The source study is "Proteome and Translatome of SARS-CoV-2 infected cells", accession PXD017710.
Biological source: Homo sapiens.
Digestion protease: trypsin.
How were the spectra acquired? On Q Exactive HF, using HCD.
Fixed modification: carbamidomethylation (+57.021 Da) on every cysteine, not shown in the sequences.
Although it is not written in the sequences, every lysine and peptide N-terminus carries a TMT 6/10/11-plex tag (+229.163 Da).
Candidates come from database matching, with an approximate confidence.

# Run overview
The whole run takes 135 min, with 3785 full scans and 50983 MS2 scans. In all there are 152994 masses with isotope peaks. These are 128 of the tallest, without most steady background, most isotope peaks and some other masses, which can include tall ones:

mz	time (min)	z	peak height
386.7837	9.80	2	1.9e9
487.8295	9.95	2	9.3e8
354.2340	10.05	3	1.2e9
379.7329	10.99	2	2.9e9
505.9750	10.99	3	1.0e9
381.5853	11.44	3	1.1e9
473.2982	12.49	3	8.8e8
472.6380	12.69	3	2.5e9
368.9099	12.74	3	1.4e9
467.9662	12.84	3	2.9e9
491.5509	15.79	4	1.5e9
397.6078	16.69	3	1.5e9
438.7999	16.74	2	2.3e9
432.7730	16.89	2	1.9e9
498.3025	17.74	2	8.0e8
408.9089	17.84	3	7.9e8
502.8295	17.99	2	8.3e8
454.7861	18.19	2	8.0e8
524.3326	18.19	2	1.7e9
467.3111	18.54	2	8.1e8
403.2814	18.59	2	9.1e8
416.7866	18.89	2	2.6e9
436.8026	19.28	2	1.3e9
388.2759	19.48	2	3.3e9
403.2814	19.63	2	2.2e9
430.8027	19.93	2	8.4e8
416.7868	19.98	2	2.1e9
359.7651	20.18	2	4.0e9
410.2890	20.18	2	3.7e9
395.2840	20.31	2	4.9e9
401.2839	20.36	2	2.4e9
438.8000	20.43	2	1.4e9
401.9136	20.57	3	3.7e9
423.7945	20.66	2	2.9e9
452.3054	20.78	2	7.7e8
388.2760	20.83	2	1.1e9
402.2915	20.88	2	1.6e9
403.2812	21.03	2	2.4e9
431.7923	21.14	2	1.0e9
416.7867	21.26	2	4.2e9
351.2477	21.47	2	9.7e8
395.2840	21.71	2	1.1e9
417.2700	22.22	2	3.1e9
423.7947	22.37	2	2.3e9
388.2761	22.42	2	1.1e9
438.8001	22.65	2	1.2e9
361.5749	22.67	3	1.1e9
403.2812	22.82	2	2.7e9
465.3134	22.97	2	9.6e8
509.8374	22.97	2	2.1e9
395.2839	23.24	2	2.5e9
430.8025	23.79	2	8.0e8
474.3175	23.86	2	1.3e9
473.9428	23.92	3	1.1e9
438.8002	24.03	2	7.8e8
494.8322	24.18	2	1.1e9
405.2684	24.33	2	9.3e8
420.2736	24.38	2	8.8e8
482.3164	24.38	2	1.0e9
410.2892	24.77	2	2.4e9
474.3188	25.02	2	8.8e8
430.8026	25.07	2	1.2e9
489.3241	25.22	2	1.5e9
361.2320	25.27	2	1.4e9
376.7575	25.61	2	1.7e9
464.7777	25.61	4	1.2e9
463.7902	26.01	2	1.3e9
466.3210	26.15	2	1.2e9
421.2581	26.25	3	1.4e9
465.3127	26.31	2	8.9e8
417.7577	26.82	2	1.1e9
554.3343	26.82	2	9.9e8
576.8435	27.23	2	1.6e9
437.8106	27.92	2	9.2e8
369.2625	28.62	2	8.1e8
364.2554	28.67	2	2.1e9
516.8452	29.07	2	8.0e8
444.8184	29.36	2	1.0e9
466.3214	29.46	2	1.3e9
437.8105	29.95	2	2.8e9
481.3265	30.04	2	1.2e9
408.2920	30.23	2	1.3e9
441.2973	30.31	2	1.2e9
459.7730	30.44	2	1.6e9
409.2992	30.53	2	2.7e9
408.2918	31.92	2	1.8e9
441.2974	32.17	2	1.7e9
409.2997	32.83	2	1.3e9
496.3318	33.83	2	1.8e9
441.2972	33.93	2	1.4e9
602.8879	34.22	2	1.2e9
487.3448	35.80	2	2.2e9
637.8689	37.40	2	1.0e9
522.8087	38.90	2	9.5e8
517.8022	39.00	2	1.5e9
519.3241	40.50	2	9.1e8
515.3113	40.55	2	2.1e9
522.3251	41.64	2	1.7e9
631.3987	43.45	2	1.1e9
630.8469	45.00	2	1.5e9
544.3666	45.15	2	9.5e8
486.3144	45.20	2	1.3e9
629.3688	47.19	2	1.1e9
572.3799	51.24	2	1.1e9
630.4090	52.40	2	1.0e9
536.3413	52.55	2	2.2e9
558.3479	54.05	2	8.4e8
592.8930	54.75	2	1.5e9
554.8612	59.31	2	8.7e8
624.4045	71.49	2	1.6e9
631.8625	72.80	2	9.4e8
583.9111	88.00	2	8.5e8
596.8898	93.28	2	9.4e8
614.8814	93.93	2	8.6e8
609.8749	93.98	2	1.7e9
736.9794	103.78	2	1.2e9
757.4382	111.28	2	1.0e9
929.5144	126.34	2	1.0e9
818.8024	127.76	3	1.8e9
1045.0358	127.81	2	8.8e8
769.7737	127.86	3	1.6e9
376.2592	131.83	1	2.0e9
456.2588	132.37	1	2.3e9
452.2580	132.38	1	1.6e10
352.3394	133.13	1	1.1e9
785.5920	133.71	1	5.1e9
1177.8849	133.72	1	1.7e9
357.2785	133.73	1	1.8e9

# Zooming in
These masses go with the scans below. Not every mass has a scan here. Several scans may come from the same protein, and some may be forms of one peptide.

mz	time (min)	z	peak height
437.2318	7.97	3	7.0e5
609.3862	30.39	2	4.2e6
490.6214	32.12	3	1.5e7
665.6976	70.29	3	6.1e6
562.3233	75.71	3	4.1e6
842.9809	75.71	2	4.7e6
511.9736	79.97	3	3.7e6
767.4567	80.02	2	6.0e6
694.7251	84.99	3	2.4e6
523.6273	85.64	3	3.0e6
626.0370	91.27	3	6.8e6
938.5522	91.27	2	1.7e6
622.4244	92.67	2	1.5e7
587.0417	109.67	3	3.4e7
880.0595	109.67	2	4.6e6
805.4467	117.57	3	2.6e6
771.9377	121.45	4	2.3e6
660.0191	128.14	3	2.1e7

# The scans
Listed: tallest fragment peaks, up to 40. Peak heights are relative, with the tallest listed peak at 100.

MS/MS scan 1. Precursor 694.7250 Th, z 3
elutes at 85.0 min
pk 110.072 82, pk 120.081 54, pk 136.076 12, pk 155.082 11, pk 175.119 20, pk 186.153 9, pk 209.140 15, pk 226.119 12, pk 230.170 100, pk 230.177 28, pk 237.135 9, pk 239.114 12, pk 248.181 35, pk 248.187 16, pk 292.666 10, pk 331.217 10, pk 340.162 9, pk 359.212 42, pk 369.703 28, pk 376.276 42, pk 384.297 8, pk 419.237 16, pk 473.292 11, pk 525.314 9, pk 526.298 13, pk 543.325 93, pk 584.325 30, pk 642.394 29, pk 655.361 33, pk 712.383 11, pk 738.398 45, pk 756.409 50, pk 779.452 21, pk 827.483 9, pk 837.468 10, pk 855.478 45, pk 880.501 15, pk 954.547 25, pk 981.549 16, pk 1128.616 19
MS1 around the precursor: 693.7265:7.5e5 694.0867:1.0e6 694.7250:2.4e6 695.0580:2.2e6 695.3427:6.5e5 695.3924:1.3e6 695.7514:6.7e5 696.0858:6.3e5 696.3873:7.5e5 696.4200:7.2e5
Annotated peaks: 110.072: Imm-H; 120.081: Imm-F; 175.119: y1; 209.140: int. HV-28; 226.119: int. PQ; 230.170: tag ion; 237.135: int. HV; 239.114: int. TH; 331.217: a1; 340.162: int. TTH; 359.212: b1; 525.314: y5-18; 526.298: y5-17; 543.325: y5; 584.325: b3; 642.394: y6; 655.361: b4; 738.398: b5-18; 756.409: b5; 779.452: y7; 827.483: a6; 837.468: b6-18; 855.478: b6; 880.501: y8; 954.547: b7; 981.549: y9; 1128.616: y10
Peptide: EPQATVVFTTHVPTLGR
Confidence: very high
Source protein: Laminin subunit alpha-5 (LAMA5, O15230)

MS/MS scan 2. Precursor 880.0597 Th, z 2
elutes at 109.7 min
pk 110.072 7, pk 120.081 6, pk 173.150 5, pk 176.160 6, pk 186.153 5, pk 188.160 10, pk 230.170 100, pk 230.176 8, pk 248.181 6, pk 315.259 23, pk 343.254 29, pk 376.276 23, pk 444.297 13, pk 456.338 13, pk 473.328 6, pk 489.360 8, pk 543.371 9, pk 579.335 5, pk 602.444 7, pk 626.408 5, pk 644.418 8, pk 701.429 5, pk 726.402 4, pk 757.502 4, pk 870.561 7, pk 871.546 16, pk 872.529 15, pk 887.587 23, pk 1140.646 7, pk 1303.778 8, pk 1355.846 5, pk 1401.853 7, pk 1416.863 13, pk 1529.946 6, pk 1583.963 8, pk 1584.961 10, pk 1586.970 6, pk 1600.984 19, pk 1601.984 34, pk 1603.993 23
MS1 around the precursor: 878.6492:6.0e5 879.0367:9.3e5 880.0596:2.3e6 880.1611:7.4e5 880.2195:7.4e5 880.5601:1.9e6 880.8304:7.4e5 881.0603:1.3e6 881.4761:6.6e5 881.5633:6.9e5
Annotated peaks: 230.170: tag ion; 315.259: a1; 343.254: b1; 376.276: y1; 444.297: y5(2+); 456.338: b2; 489.360: y2; 543.371: b3; 579.335: b8(2+); 602.444: y3; 626.408: b4-18; 644.418: b4; 757.502: b5; 870.561: y5-17; 871.546: p-17(2+); 872.529: b6; 887.587: y5; 1140.646: b8-17; 1303.778: y9; 1416.863: y10
Peptide: ILSTIDRELLK
Confidence: very high
Source protein: 26S proteasome regulatory subunit 6B (PSMC4, P43686)

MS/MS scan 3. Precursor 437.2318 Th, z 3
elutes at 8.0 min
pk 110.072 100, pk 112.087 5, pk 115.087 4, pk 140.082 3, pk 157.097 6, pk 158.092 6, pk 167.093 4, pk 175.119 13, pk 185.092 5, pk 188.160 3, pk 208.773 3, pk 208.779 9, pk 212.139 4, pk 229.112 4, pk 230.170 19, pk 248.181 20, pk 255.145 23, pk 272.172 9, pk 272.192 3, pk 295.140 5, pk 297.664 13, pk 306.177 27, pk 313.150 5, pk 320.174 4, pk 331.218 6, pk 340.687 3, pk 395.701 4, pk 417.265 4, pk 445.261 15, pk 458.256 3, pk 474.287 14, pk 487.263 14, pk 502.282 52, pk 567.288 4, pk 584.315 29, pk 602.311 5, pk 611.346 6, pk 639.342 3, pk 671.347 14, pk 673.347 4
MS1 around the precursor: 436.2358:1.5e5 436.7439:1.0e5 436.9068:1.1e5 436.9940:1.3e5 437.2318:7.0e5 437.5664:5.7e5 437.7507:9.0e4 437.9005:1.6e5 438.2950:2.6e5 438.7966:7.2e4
Annotated peaks: 110.072: Imm-H; 112.087: Imm-R-17; 157.097: int. SP-28; 158.092: y1-17; 175.119: y1; 185.092: int. SP; 230.170: tag ion; 255.145: y2-17; 272.172: y2; 295.140: int. PSQ-18; 313.150: int. PSQ; 320.174: b4(2+); 331.218: b1; 395.701: y7-18(2+); 417.265: a2; 445.261: b2; 474.287: a3; 487.263: y4; 502.282: b3; 567.288: y5-17; 584.315: y5; 611.346: a4; 639.342: b4; 671.347: y6
Peptide: TNGHSPSQPR
Confidence: very high
Source protein: PALM2-AKAP2 fusion protein (PALM2AKAP2, Q9Y2D5)

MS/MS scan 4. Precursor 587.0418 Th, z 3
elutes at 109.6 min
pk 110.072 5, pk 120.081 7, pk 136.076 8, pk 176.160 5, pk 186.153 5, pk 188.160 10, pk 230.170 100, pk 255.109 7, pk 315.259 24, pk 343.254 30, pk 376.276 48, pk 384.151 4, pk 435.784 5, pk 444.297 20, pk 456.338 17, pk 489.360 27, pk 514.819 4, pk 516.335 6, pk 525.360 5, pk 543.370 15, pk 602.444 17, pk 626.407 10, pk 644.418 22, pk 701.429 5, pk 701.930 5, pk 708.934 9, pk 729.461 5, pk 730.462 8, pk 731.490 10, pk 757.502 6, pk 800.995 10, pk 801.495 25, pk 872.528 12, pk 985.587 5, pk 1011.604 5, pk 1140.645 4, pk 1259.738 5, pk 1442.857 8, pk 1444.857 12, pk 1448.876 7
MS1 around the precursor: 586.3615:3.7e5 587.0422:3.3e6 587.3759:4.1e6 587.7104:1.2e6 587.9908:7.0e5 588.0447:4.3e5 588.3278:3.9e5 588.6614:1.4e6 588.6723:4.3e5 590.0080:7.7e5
Same neutral mass as scan 2, in a different charge state and at about the same time. The peaks in common include scan 2's b3, b4, b5, b6, y1, y2, y3 and y5(2+).
Annotated peaks: 230.170: tag ion; 315.259: a1; 343.254: b1; 376.276: y1; 435.784: y5-17(2+); 444.297: y5(2+); 456.338: b2; 489.360: y2; 514.819: b7(2+); 525.360: b3-18; 543.370: b3; 602.444: y3; 626.407: b4-18; 644.418: b4; 708.934: y10(2+); 731.490: y4; 757.502: b5; 872.528: b6; 985.587: y6-17; 1011.604: b7-17; 1140.645: b8-17
Peptide: ILSTIDRELLK
Confidence: very high
Source protein: 26S proteasome regulatory subunit 6B (PSMC4, P43686)

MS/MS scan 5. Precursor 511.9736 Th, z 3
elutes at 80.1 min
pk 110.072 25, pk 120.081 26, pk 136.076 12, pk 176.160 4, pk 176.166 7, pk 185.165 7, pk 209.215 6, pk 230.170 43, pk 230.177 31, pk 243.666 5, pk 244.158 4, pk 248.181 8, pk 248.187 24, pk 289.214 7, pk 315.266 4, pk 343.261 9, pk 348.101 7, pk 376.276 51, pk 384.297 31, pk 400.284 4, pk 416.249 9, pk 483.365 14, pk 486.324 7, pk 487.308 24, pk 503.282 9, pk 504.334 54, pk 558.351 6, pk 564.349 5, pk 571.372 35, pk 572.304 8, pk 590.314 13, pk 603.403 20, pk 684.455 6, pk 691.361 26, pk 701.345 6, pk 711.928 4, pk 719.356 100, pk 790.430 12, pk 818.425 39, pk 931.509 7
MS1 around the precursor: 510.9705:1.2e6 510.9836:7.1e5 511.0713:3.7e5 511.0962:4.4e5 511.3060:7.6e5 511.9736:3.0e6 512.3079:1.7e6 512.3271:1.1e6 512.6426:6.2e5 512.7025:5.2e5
Annotated peaks: 230.170: tag ion; 244.158: y2-17(2+); 376.276: y1; 416.249: b1; 486.324: y2-18; 487.308: y2-17; 503.282: b2; 504.334: y2; 572.304: b3-18; 590.314: b3; 603.403: y3; 691.361: a4; 701.345: b4-18; 719.356: b4; 790.430: a5; 818.425: b5; 931.509: b6
Peptide: WSSEVLVQK
Confidence: very high
Source protein: PDCD10 and GCKIII kinases-associated protein 1 (PGCKA1, Q8IY42)

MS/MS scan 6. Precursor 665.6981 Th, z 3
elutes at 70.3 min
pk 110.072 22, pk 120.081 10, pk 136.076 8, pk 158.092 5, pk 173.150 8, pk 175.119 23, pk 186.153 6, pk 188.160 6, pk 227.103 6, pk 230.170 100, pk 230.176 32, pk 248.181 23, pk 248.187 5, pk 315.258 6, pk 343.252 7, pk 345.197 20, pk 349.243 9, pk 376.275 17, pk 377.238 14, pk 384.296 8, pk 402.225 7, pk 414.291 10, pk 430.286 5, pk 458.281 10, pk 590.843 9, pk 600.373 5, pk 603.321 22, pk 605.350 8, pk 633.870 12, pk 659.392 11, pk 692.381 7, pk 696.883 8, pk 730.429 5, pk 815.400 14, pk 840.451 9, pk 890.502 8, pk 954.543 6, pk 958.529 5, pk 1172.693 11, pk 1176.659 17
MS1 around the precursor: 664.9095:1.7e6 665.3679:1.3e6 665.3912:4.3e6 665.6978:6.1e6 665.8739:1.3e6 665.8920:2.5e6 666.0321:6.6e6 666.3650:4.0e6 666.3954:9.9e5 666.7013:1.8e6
Annotated peaks: 120.081: Imm-F; 158.092: y1-17; 175.119: y1; 230.170: tag ion; 345.197: b1; 430.286: a2; 458.281: b2; 590.843: b6(2+); 603.321: y5; 605.350: b3; 692.381: b4; 696.883: b8(2+); 815.400: y7
Peptide: DLFSMKPDQSNVR
Confidence: very high
Source protein: Solute carrier family 12 member 7 (SLC12A7, Q9Y666)

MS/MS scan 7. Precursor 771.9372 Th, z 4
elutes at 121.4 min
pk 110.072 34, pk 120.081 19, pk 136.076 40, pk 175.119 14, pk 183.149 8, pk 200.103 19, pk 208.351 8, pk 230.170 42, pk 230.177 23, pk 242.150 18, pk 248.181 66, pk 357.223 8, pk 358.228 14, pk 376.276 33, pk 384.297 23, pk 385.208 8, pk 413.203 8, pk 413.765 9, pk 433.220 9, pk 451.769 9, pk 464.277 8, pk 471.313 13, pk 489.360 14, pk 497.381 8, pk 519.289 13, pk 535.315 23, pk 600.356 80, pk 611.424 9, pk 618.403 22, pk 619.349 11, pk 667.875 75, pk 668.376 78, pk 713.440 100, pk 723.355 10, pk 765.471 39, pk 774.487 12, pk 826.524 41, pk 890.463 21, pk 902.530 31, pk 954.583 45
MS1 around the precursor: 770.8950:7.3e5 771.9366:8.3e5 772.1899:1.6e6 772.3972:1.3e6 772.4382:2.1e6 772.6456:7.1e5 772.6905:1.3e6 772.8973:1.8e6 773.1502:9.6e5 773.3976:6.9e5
Annotated peaks: 110.072: Imm-H; 120.081: Imm-F; 200.103: int. AQ; 230.170: tag ion; 242.150: int. LQ; 358.228: b1; 376.276: y1; 433.220: int. PPTH; 451.769: y5(2+); 471.313: b2; 489.360: y2; 600.356: b3; 618.403: y3; 619.349: y8(2+); 667.875: y9(2+); 668.376: y9(2+) isotope; 713.440: b4; 765.471: y4; 826.524: b5; 902.530: y5; 954.583: b6
Peptide: QLEILQLAQAQGLDPPTHHFELK
Confidence: very high
Source protein: Coiled-coil and C2 domain-containing protein 1B (CC2D1B, Q5T0F9)

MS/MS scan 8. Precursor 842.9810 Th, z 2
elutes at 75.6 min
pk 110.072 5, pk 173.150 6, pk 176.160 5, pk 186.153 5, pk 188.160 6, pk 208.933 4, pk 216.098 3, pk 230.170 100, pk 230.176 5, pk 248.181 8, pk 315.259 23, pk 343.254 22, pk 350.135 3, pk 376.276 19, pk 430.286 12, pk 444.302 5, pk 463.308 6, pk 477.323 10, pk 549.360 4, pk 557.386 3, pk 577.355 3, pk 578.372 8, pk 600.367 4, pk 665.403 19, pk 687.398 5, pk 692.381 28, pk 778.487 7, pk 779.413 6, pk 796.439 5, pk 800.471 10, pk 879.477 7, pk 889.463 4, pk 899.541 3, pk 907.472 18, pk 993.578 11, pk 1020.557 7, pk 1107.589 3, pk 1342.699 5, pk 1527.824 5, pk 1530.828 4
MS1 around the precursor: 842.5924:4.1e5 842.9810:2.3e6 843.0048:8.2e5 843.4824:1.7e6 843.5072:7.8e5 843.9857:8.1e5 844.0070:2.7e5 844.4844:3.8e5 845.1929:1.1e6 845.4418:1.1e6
Annotated peaks: 216.098: int. SQ; 230.170: tag ion; 315.259: a1; 343.254: b1; 350.135: int. SFD; 376.276: y1; 430.286: b2; 477.323: y2; 549.360: a3; 577.355: b3; 578.372: y3; 665.403: y4; 692.381: b4; 778.487: y5; 779.413: b5; 879.477: a6; 889.463: b6-18; 907.472: b6; 993.578: y7; 1020.557: b7; 1107.589: b8; 1342.699: y10
Peptide: ISFDSQISTTK
Confidence: very high
Source protein: Laminin subunit alpha-5 (LAMA5, O15230)
Probable co-eluting peptide: ITLQDVVSHSK/2 at m/z 843.01, with 444.302: b2; 463.308: y2; 557.386: b3; 600.367: y3; 687.398: y4; 800.471: b5; 899.541: b6

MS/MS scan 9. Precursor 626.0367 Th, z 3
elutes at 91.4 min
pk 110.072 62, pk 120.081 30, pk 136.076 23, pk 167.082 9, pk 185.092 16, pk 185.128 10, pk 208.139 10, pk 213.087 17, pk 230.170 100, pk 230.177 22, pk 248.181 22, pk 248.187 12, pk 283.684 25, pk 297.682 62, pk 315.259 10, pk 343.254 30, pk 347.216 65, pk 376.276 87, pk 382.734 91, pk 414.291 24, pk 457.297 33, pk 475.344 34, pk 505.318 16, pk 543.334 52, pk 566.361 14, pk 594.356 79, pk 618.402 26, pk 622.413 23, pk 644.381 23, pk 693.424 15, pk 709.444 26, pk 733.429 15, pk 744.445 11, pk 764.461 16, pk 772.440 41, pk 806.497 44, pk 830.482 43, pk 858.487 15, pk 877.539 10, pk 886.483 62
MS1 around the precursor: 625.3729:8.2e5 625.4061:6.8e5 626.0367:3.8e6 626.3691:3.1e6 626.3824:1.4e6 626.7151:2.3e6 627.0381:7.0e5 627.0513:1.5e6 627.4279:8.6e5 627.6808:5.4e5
Annotated peaks: 120.081: Imm-F; 230.170: tag ion; 315.259: a1; 343.254: b1; 376.276: y1; 414.291: b2; 475.344: y2; 543.334: b3; 622.413: y3; 644.381: b4; 709.444: y4; 744.445: a5; 772.440: b5; 806.497: y5; 858.487: a6; 877.539: y6; 886.483: b6
Peptide: LAETQNIAPSFVK
Confidence: very high
Source protein: ATP-dependent zinc metalloprotease YME1L1 (YME1L1, Q96TA2)

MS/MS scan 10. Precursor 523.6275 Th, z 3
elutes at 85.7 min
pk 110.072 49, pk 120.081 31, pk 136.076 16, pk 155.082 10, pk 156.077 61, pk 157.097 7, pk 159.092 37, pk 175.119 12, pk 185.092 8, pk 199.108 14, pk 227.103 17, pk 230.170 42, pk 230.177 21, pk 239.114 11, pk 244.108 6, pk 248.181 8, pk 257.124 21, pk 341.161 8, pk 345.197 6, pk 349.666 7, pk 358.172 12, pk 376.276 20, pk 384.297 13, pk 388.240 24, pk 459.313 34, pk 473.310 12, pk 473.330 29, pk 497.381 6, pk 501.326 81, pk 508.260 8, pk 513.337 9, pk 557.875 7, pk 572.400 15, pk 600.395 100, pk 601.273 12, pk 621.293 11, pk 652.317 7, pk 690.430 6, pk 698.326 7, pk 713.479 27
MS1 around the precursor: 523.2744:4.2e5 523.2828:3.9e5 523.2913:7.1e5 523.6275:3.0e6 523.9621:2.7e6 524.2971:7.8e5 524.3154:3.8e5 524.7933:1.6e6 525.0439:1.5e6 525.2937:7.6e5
Annotated peaks: 110.072: Imm-H; 155.082: int. PG; 156.077: y1; 157.097: int. SP-28; 159.092: Imm-W; 185.092: int. SP; 230.170: tag ion; 239.114: y2-18; 244.108: int. GW; 257.124: y2; 341.161: int. PGW; 349.666: y6(2+); 358.172: y3; 388.240: b2; 473.330: a3; 501.326: b3; 572.400: a4; 600.395: b4; 601.273: y5; 698.326: y6; 713.479: b5
Peptide: GTIVLASPGWTTH
Confidence: very high
Source protein: Prostaglandin reductase 1 (PTGR1, Q14914)

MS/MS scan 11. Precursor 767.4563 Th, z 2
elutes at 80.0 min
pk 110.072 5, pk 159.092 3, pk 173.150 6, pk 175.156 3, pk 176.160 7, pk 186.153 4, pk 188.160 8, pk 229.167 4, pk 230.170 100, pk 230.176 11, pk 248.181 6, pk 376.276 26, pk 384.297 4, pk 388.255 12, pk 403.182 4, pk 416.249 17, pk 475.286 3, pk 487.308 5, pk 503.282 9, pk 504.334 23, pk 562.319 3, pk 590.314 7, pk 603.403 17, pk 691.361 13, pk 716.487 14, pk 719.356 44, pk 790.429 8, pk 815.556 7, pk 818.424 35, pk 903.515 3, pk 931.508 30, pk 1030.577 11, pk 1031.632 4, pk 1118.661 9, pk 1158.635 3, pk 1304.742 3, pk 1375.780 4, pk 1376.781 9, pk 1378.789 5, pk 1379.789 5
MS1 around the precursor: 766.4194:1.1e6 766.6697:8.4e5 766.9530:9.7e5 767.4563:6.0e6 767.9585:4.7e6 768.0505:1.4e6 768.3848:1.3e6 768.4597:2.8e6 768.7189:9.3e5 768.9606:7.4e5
The same neutral mass as scan 5, at another charge and at about the same time. Shared peaks include that scan's b2, b3, b4, b5, b6, y1, y2 and y3.
Annotated peaks: 159.092: Imm-W; 230.170: tag ion; 376.276: y1; 388.255: a1; 403.182: int. SSEV; 416.249: b1; 475.286: a2; 487.308: y2-17; 503.282: b2; 504.334: y2; 562.319: a3; 590.314: b3; 603.403: y3; 691.361: a4; 716.487: y4; 719.356: b4; 790.429: a5; 815.556: y5; 818.424: b5; 903.515: a6; 931.508: b6; 1030.577: b7; 1031.632: y7; 1118.661: y8; 1158.635: b8
Peptide: WSSEVLVQK
Confidence: very high
Source protein: PDCD10 and GCKIII kinases-associated protein 1 (PGCKA1, Q8IY42)

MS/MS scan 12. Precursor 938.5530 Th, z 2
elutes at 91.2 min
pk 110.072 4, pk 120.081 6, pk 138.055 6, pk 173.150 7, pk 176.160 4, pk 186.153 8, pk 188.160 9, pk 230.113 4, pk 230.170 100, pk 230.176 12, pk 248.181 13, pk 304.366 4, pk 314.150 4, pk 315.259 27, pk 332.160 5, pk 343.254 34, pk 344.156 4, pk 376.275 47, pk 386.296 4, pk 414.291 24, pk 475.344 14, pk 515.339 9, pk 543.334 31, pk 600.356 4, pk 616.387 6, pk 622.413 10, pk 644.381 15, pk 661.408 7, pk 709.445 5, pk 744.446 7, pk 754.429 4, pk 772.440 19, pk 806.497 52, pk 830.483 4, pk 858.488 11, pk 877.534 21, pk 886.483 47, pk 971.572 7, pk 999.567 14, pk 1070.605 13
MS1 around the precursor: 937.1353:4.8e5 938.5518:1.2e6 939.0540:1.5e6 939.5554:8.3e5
Same neutral mass as scan 9, in a different charge state and at about the same time. The peaks in common include that scan's b5, b6, y1, y2, y3, y4, y5 and y6.
Annotated peaks: 120.081: Imm-F; 230.113: int. TQ; 230.170: tag ion; 314.150: int. PSF-18; 315.259: a1; 332.160: int. PSF; 343.254: b1; 344.156: int. TQN; 376.275: y1; 386.296: a2; 414.291: b2; 475.344: y2; 515.339: a3; 543.334: b3; 616.387: a4; 622.413: y3; 644.381: b4; 709.445: y4; 744.446: a5; 754.429: b5-18; 772.440: b5; 806.497: y5; 858.488: a6; 877.534: y6; 886.483: b6; 971.572: a7; 999.567: b7; 1070.605: b8
Peptide: LAETQNIAPSFVK
Confidence: very high
Source protein: ATP-dependent zinc metalloprotease YME1L1 (YME1L1, Q96TA2)

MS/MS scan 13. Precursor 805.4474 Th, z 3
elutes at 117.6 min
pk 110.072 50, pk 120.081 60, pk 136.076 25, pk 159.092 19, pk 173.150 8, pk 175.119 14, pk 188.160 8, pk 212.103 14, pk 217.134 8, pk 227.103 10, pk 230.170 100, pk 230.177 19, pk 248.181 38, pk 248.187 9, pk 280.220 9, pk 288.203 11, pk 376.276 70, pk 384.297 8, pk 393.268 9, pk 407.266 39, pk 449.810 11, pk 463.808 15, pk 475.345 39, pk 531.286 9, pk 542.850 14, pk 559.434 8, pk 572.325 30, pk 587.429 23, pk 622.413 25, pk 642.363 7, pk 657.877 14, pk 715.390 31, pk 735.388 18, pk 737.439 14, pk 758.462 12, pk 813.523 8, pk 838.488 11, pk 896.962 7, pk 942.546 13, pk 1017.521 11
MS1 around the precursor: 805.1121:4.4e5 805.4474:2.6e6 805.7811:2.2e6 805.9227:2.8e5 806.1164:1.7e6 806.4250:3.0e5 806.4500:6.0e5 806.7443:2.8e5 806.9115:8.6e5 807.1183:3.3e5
Annotated peaks: 120.081: Imm-F; 159.092: Imm-W; 227.103: int. PE; 230.170: tag ion; 376.276: y1; 407.266: b3(2+); 463.808: b4(2+); 475.345: y2; 559.434: a1; 587.429: b1; 622.413: y3; 657.877: b7(2+); 715.390: b8(2+); 737.439: y4; 813.523: b3; 838.488: y5; 896.962: b11(2+)
Peptide: KPELWSDDFTDFVK
Confidence: very high
Source protein: Serine/threonine-protein kinase 3 (STK3, Q13188)

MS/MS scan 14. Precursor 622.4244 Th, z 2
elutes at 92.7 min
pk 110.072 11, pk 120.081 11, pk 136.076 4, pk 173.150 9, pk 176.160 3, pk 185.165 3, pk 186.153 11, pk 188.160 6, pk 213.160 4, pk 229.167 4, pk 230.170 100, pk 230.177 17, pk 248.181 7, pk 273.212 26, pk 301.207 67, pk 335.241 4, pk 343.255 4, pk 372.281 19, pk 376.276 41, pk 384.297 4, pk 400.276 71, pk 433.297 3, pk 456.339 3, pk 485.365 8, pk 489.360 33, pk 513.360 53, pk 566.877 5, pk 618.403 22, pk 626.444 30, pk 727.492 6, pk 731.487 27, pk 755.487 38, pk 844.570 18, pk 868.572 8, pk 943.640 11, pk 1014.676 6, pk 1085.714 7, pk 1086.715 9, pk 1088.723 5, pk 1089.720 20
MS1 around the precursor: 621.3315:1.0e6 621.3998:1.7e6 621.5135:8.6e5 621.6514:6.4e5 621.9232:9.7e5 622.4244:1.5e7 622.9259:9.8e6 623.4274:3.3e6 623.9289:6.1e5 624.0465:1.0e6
Annotated peaks: 185.165: int. VI-28; 213.160: int. VI; 230.170: tag ion; 273.212: a1; 301.207: b1; 372.281: a2; 376.276: y1; 400.276: b2; 485.365: a3; 489.360: y2; 513.360: b3; 618.403: y3; 626.444: b4; 727.492: a5; 731.487: y4; 755.487: b5; 844.570: y5; 868.572: b6; 943.640: y6
Peptide: AVILELK
Confidence: very high
Source protein: Thimet oligopeptidase (THOP1, P52888)

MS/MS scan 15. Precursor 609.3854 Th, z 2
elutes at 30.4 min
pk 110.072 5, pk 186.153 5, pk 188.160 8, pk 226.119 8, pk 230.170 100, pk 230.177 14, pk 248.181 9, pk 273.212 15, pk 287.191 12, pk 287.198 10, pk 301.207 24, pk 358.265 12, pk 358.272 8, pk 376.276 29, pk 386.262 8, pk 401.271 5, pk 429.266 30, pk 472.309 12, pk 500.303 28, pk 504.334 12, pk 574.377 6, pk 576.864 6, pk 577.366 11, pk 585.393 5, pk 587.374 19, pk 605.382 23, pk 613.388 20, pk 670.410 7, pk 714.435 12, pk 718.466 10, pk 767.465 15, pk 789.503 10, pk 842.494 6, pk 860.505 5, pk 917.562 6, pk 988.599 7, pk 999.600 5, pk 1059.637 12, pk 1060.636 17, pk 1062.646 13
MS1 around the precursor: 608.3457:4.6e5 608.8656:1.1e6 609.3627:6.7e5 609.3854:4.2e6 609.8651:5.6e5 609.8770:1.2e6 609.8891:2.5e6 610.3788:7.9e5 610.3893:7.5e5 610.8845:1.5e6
Annotated peaks: 230.170: tag ion; 273.212: a1; 301.207: b1; 358.265: y1-18; 376.276: y1; 401.271: a2; 429.266: b2; 472.309: a3; 500.303: b3; 504.334: y2; 585.393: a4; 587.374: y3-18; 605.382: y3; 613.388: b4; 714.435: b5; 718.466: y4; 789.503: y5; 842.494: b6; 917.562: y6
Peptide: AQALTQK
Confidence: very high
Source protein: ATP-dependent zinc metalloprotease YME1L1 (YME1L1, Q96TA2)

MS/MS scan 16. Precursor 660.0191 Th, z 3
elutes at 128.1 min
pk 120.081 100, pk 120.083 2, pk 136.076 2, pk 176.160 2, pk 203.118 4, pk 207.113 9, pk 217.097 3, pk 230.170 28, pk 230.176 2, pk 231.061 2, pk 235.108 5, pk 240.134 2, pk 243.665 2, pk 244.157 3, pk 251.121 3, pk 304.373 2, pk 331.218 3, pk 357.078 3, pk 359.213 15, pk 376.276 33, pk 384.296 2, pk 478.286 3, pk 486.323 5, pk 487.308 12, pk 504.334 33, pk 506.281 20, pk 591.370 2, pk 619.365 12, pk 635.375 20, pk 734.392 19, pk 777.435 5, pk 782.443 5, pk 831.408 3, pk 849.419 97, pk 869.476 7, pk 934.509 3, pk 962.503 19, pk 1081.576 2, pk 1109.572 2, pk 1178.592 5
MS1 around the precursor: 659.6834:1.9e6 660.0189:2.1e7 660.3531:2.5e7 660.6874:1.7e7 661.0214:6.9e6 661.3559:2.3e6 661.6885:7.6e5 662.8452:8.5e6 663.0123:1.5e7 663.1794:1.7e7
Annotated peaks: 120.081: Imm-F; 207.113: int. FS-28; 217.097: int. FS-18; 230.170: tag ion; 231.061: int. DD; 235.108: int. FS; 244.157: y2-17(2+); 331.218: a1; 359.213: b1; 376.276: y1; 478.286: a2; 486.323: y2-18; 487.308: y2-17; 504.334: y2; 506.281: b2; 591.370: a3; 619.365: b3; 635.375: y3; 734.392: b4; 782.443: y4; 831.408: b5-18; 849.419: b5; 869.476: y5; 934.509: a6; 962.503: b6; 1081.576: a7; 1109.572: b7; 1178.592: b8-18
Peptide: EFLDDLFSFMQK
Confidence: very high
Source protein: AT-rich interactive domain-containing protein 3A (ARID3A, Q99856) (or a close relative)

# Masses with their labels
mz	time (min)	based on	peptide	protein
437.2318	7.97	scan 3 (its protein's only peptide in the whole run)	TNGHSPSQPR	PALM2AKAP2 (rests on one peptide)
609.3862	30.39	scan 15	AQALTQK	YME1L1
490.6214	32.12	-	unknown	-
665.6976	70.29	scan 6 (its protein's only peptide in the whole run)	DLFSMKPDQSNVR	SLC12A7 (rests on one peptide)
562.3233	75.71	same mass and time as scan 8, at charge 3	ISFDSQISTTK	LAMA5
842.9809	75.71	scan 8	ISFDSQISTTK	LAMA5
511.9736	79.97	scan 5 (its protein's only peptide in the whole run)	WSSEVLVQK	PGCKA1 (rests on one peptide)
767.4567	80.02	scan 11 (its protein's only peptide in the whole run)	WSSEVLVQK	PGCKA1 (rests on one peptide)
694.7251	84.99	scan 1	EPQATVVFTTHVPTLGR	LAMA5
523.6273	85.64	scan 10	GTIVLASPGWTTH	PTGR1
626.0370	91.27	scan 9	LAETQNIAPSFVK	YME1L1
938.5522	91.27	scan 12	LAETQNIAPSFVK	YME1L1
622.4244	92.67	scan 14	AVILELK	THOP1
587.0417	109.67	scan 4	ILSTIDRELLK	PSMC4
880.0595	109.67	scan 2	ILSTIDRELLK	PSMC4
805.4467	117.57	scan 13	KPELWSDDFTDFVK	STK3
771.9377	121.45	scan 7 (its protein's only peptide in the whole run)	QLEILQLAQAQGLDPPTHHFELK	CC2D1B (rests on one peptide)
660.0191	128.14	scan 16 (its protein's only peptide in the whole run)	EFLDDLFSFMQK	ARID3A (or a close relative) (rests on one peptide)

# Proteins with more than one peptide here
- Scans 1 and 8: 2 peptides of Laminin subunit alpha-5 (LAMA5, O15230). These scans cover residues 1282-1298 and 2954-2964 of its 3695 residues.
- Scans 9, 12 and 15: 2 peptides of ATP-dependent zinc metalloprotease YME1L1 (YME1L1, Q96TA2). These scans cover residues 225-237 and 279-285 of its 773 residues.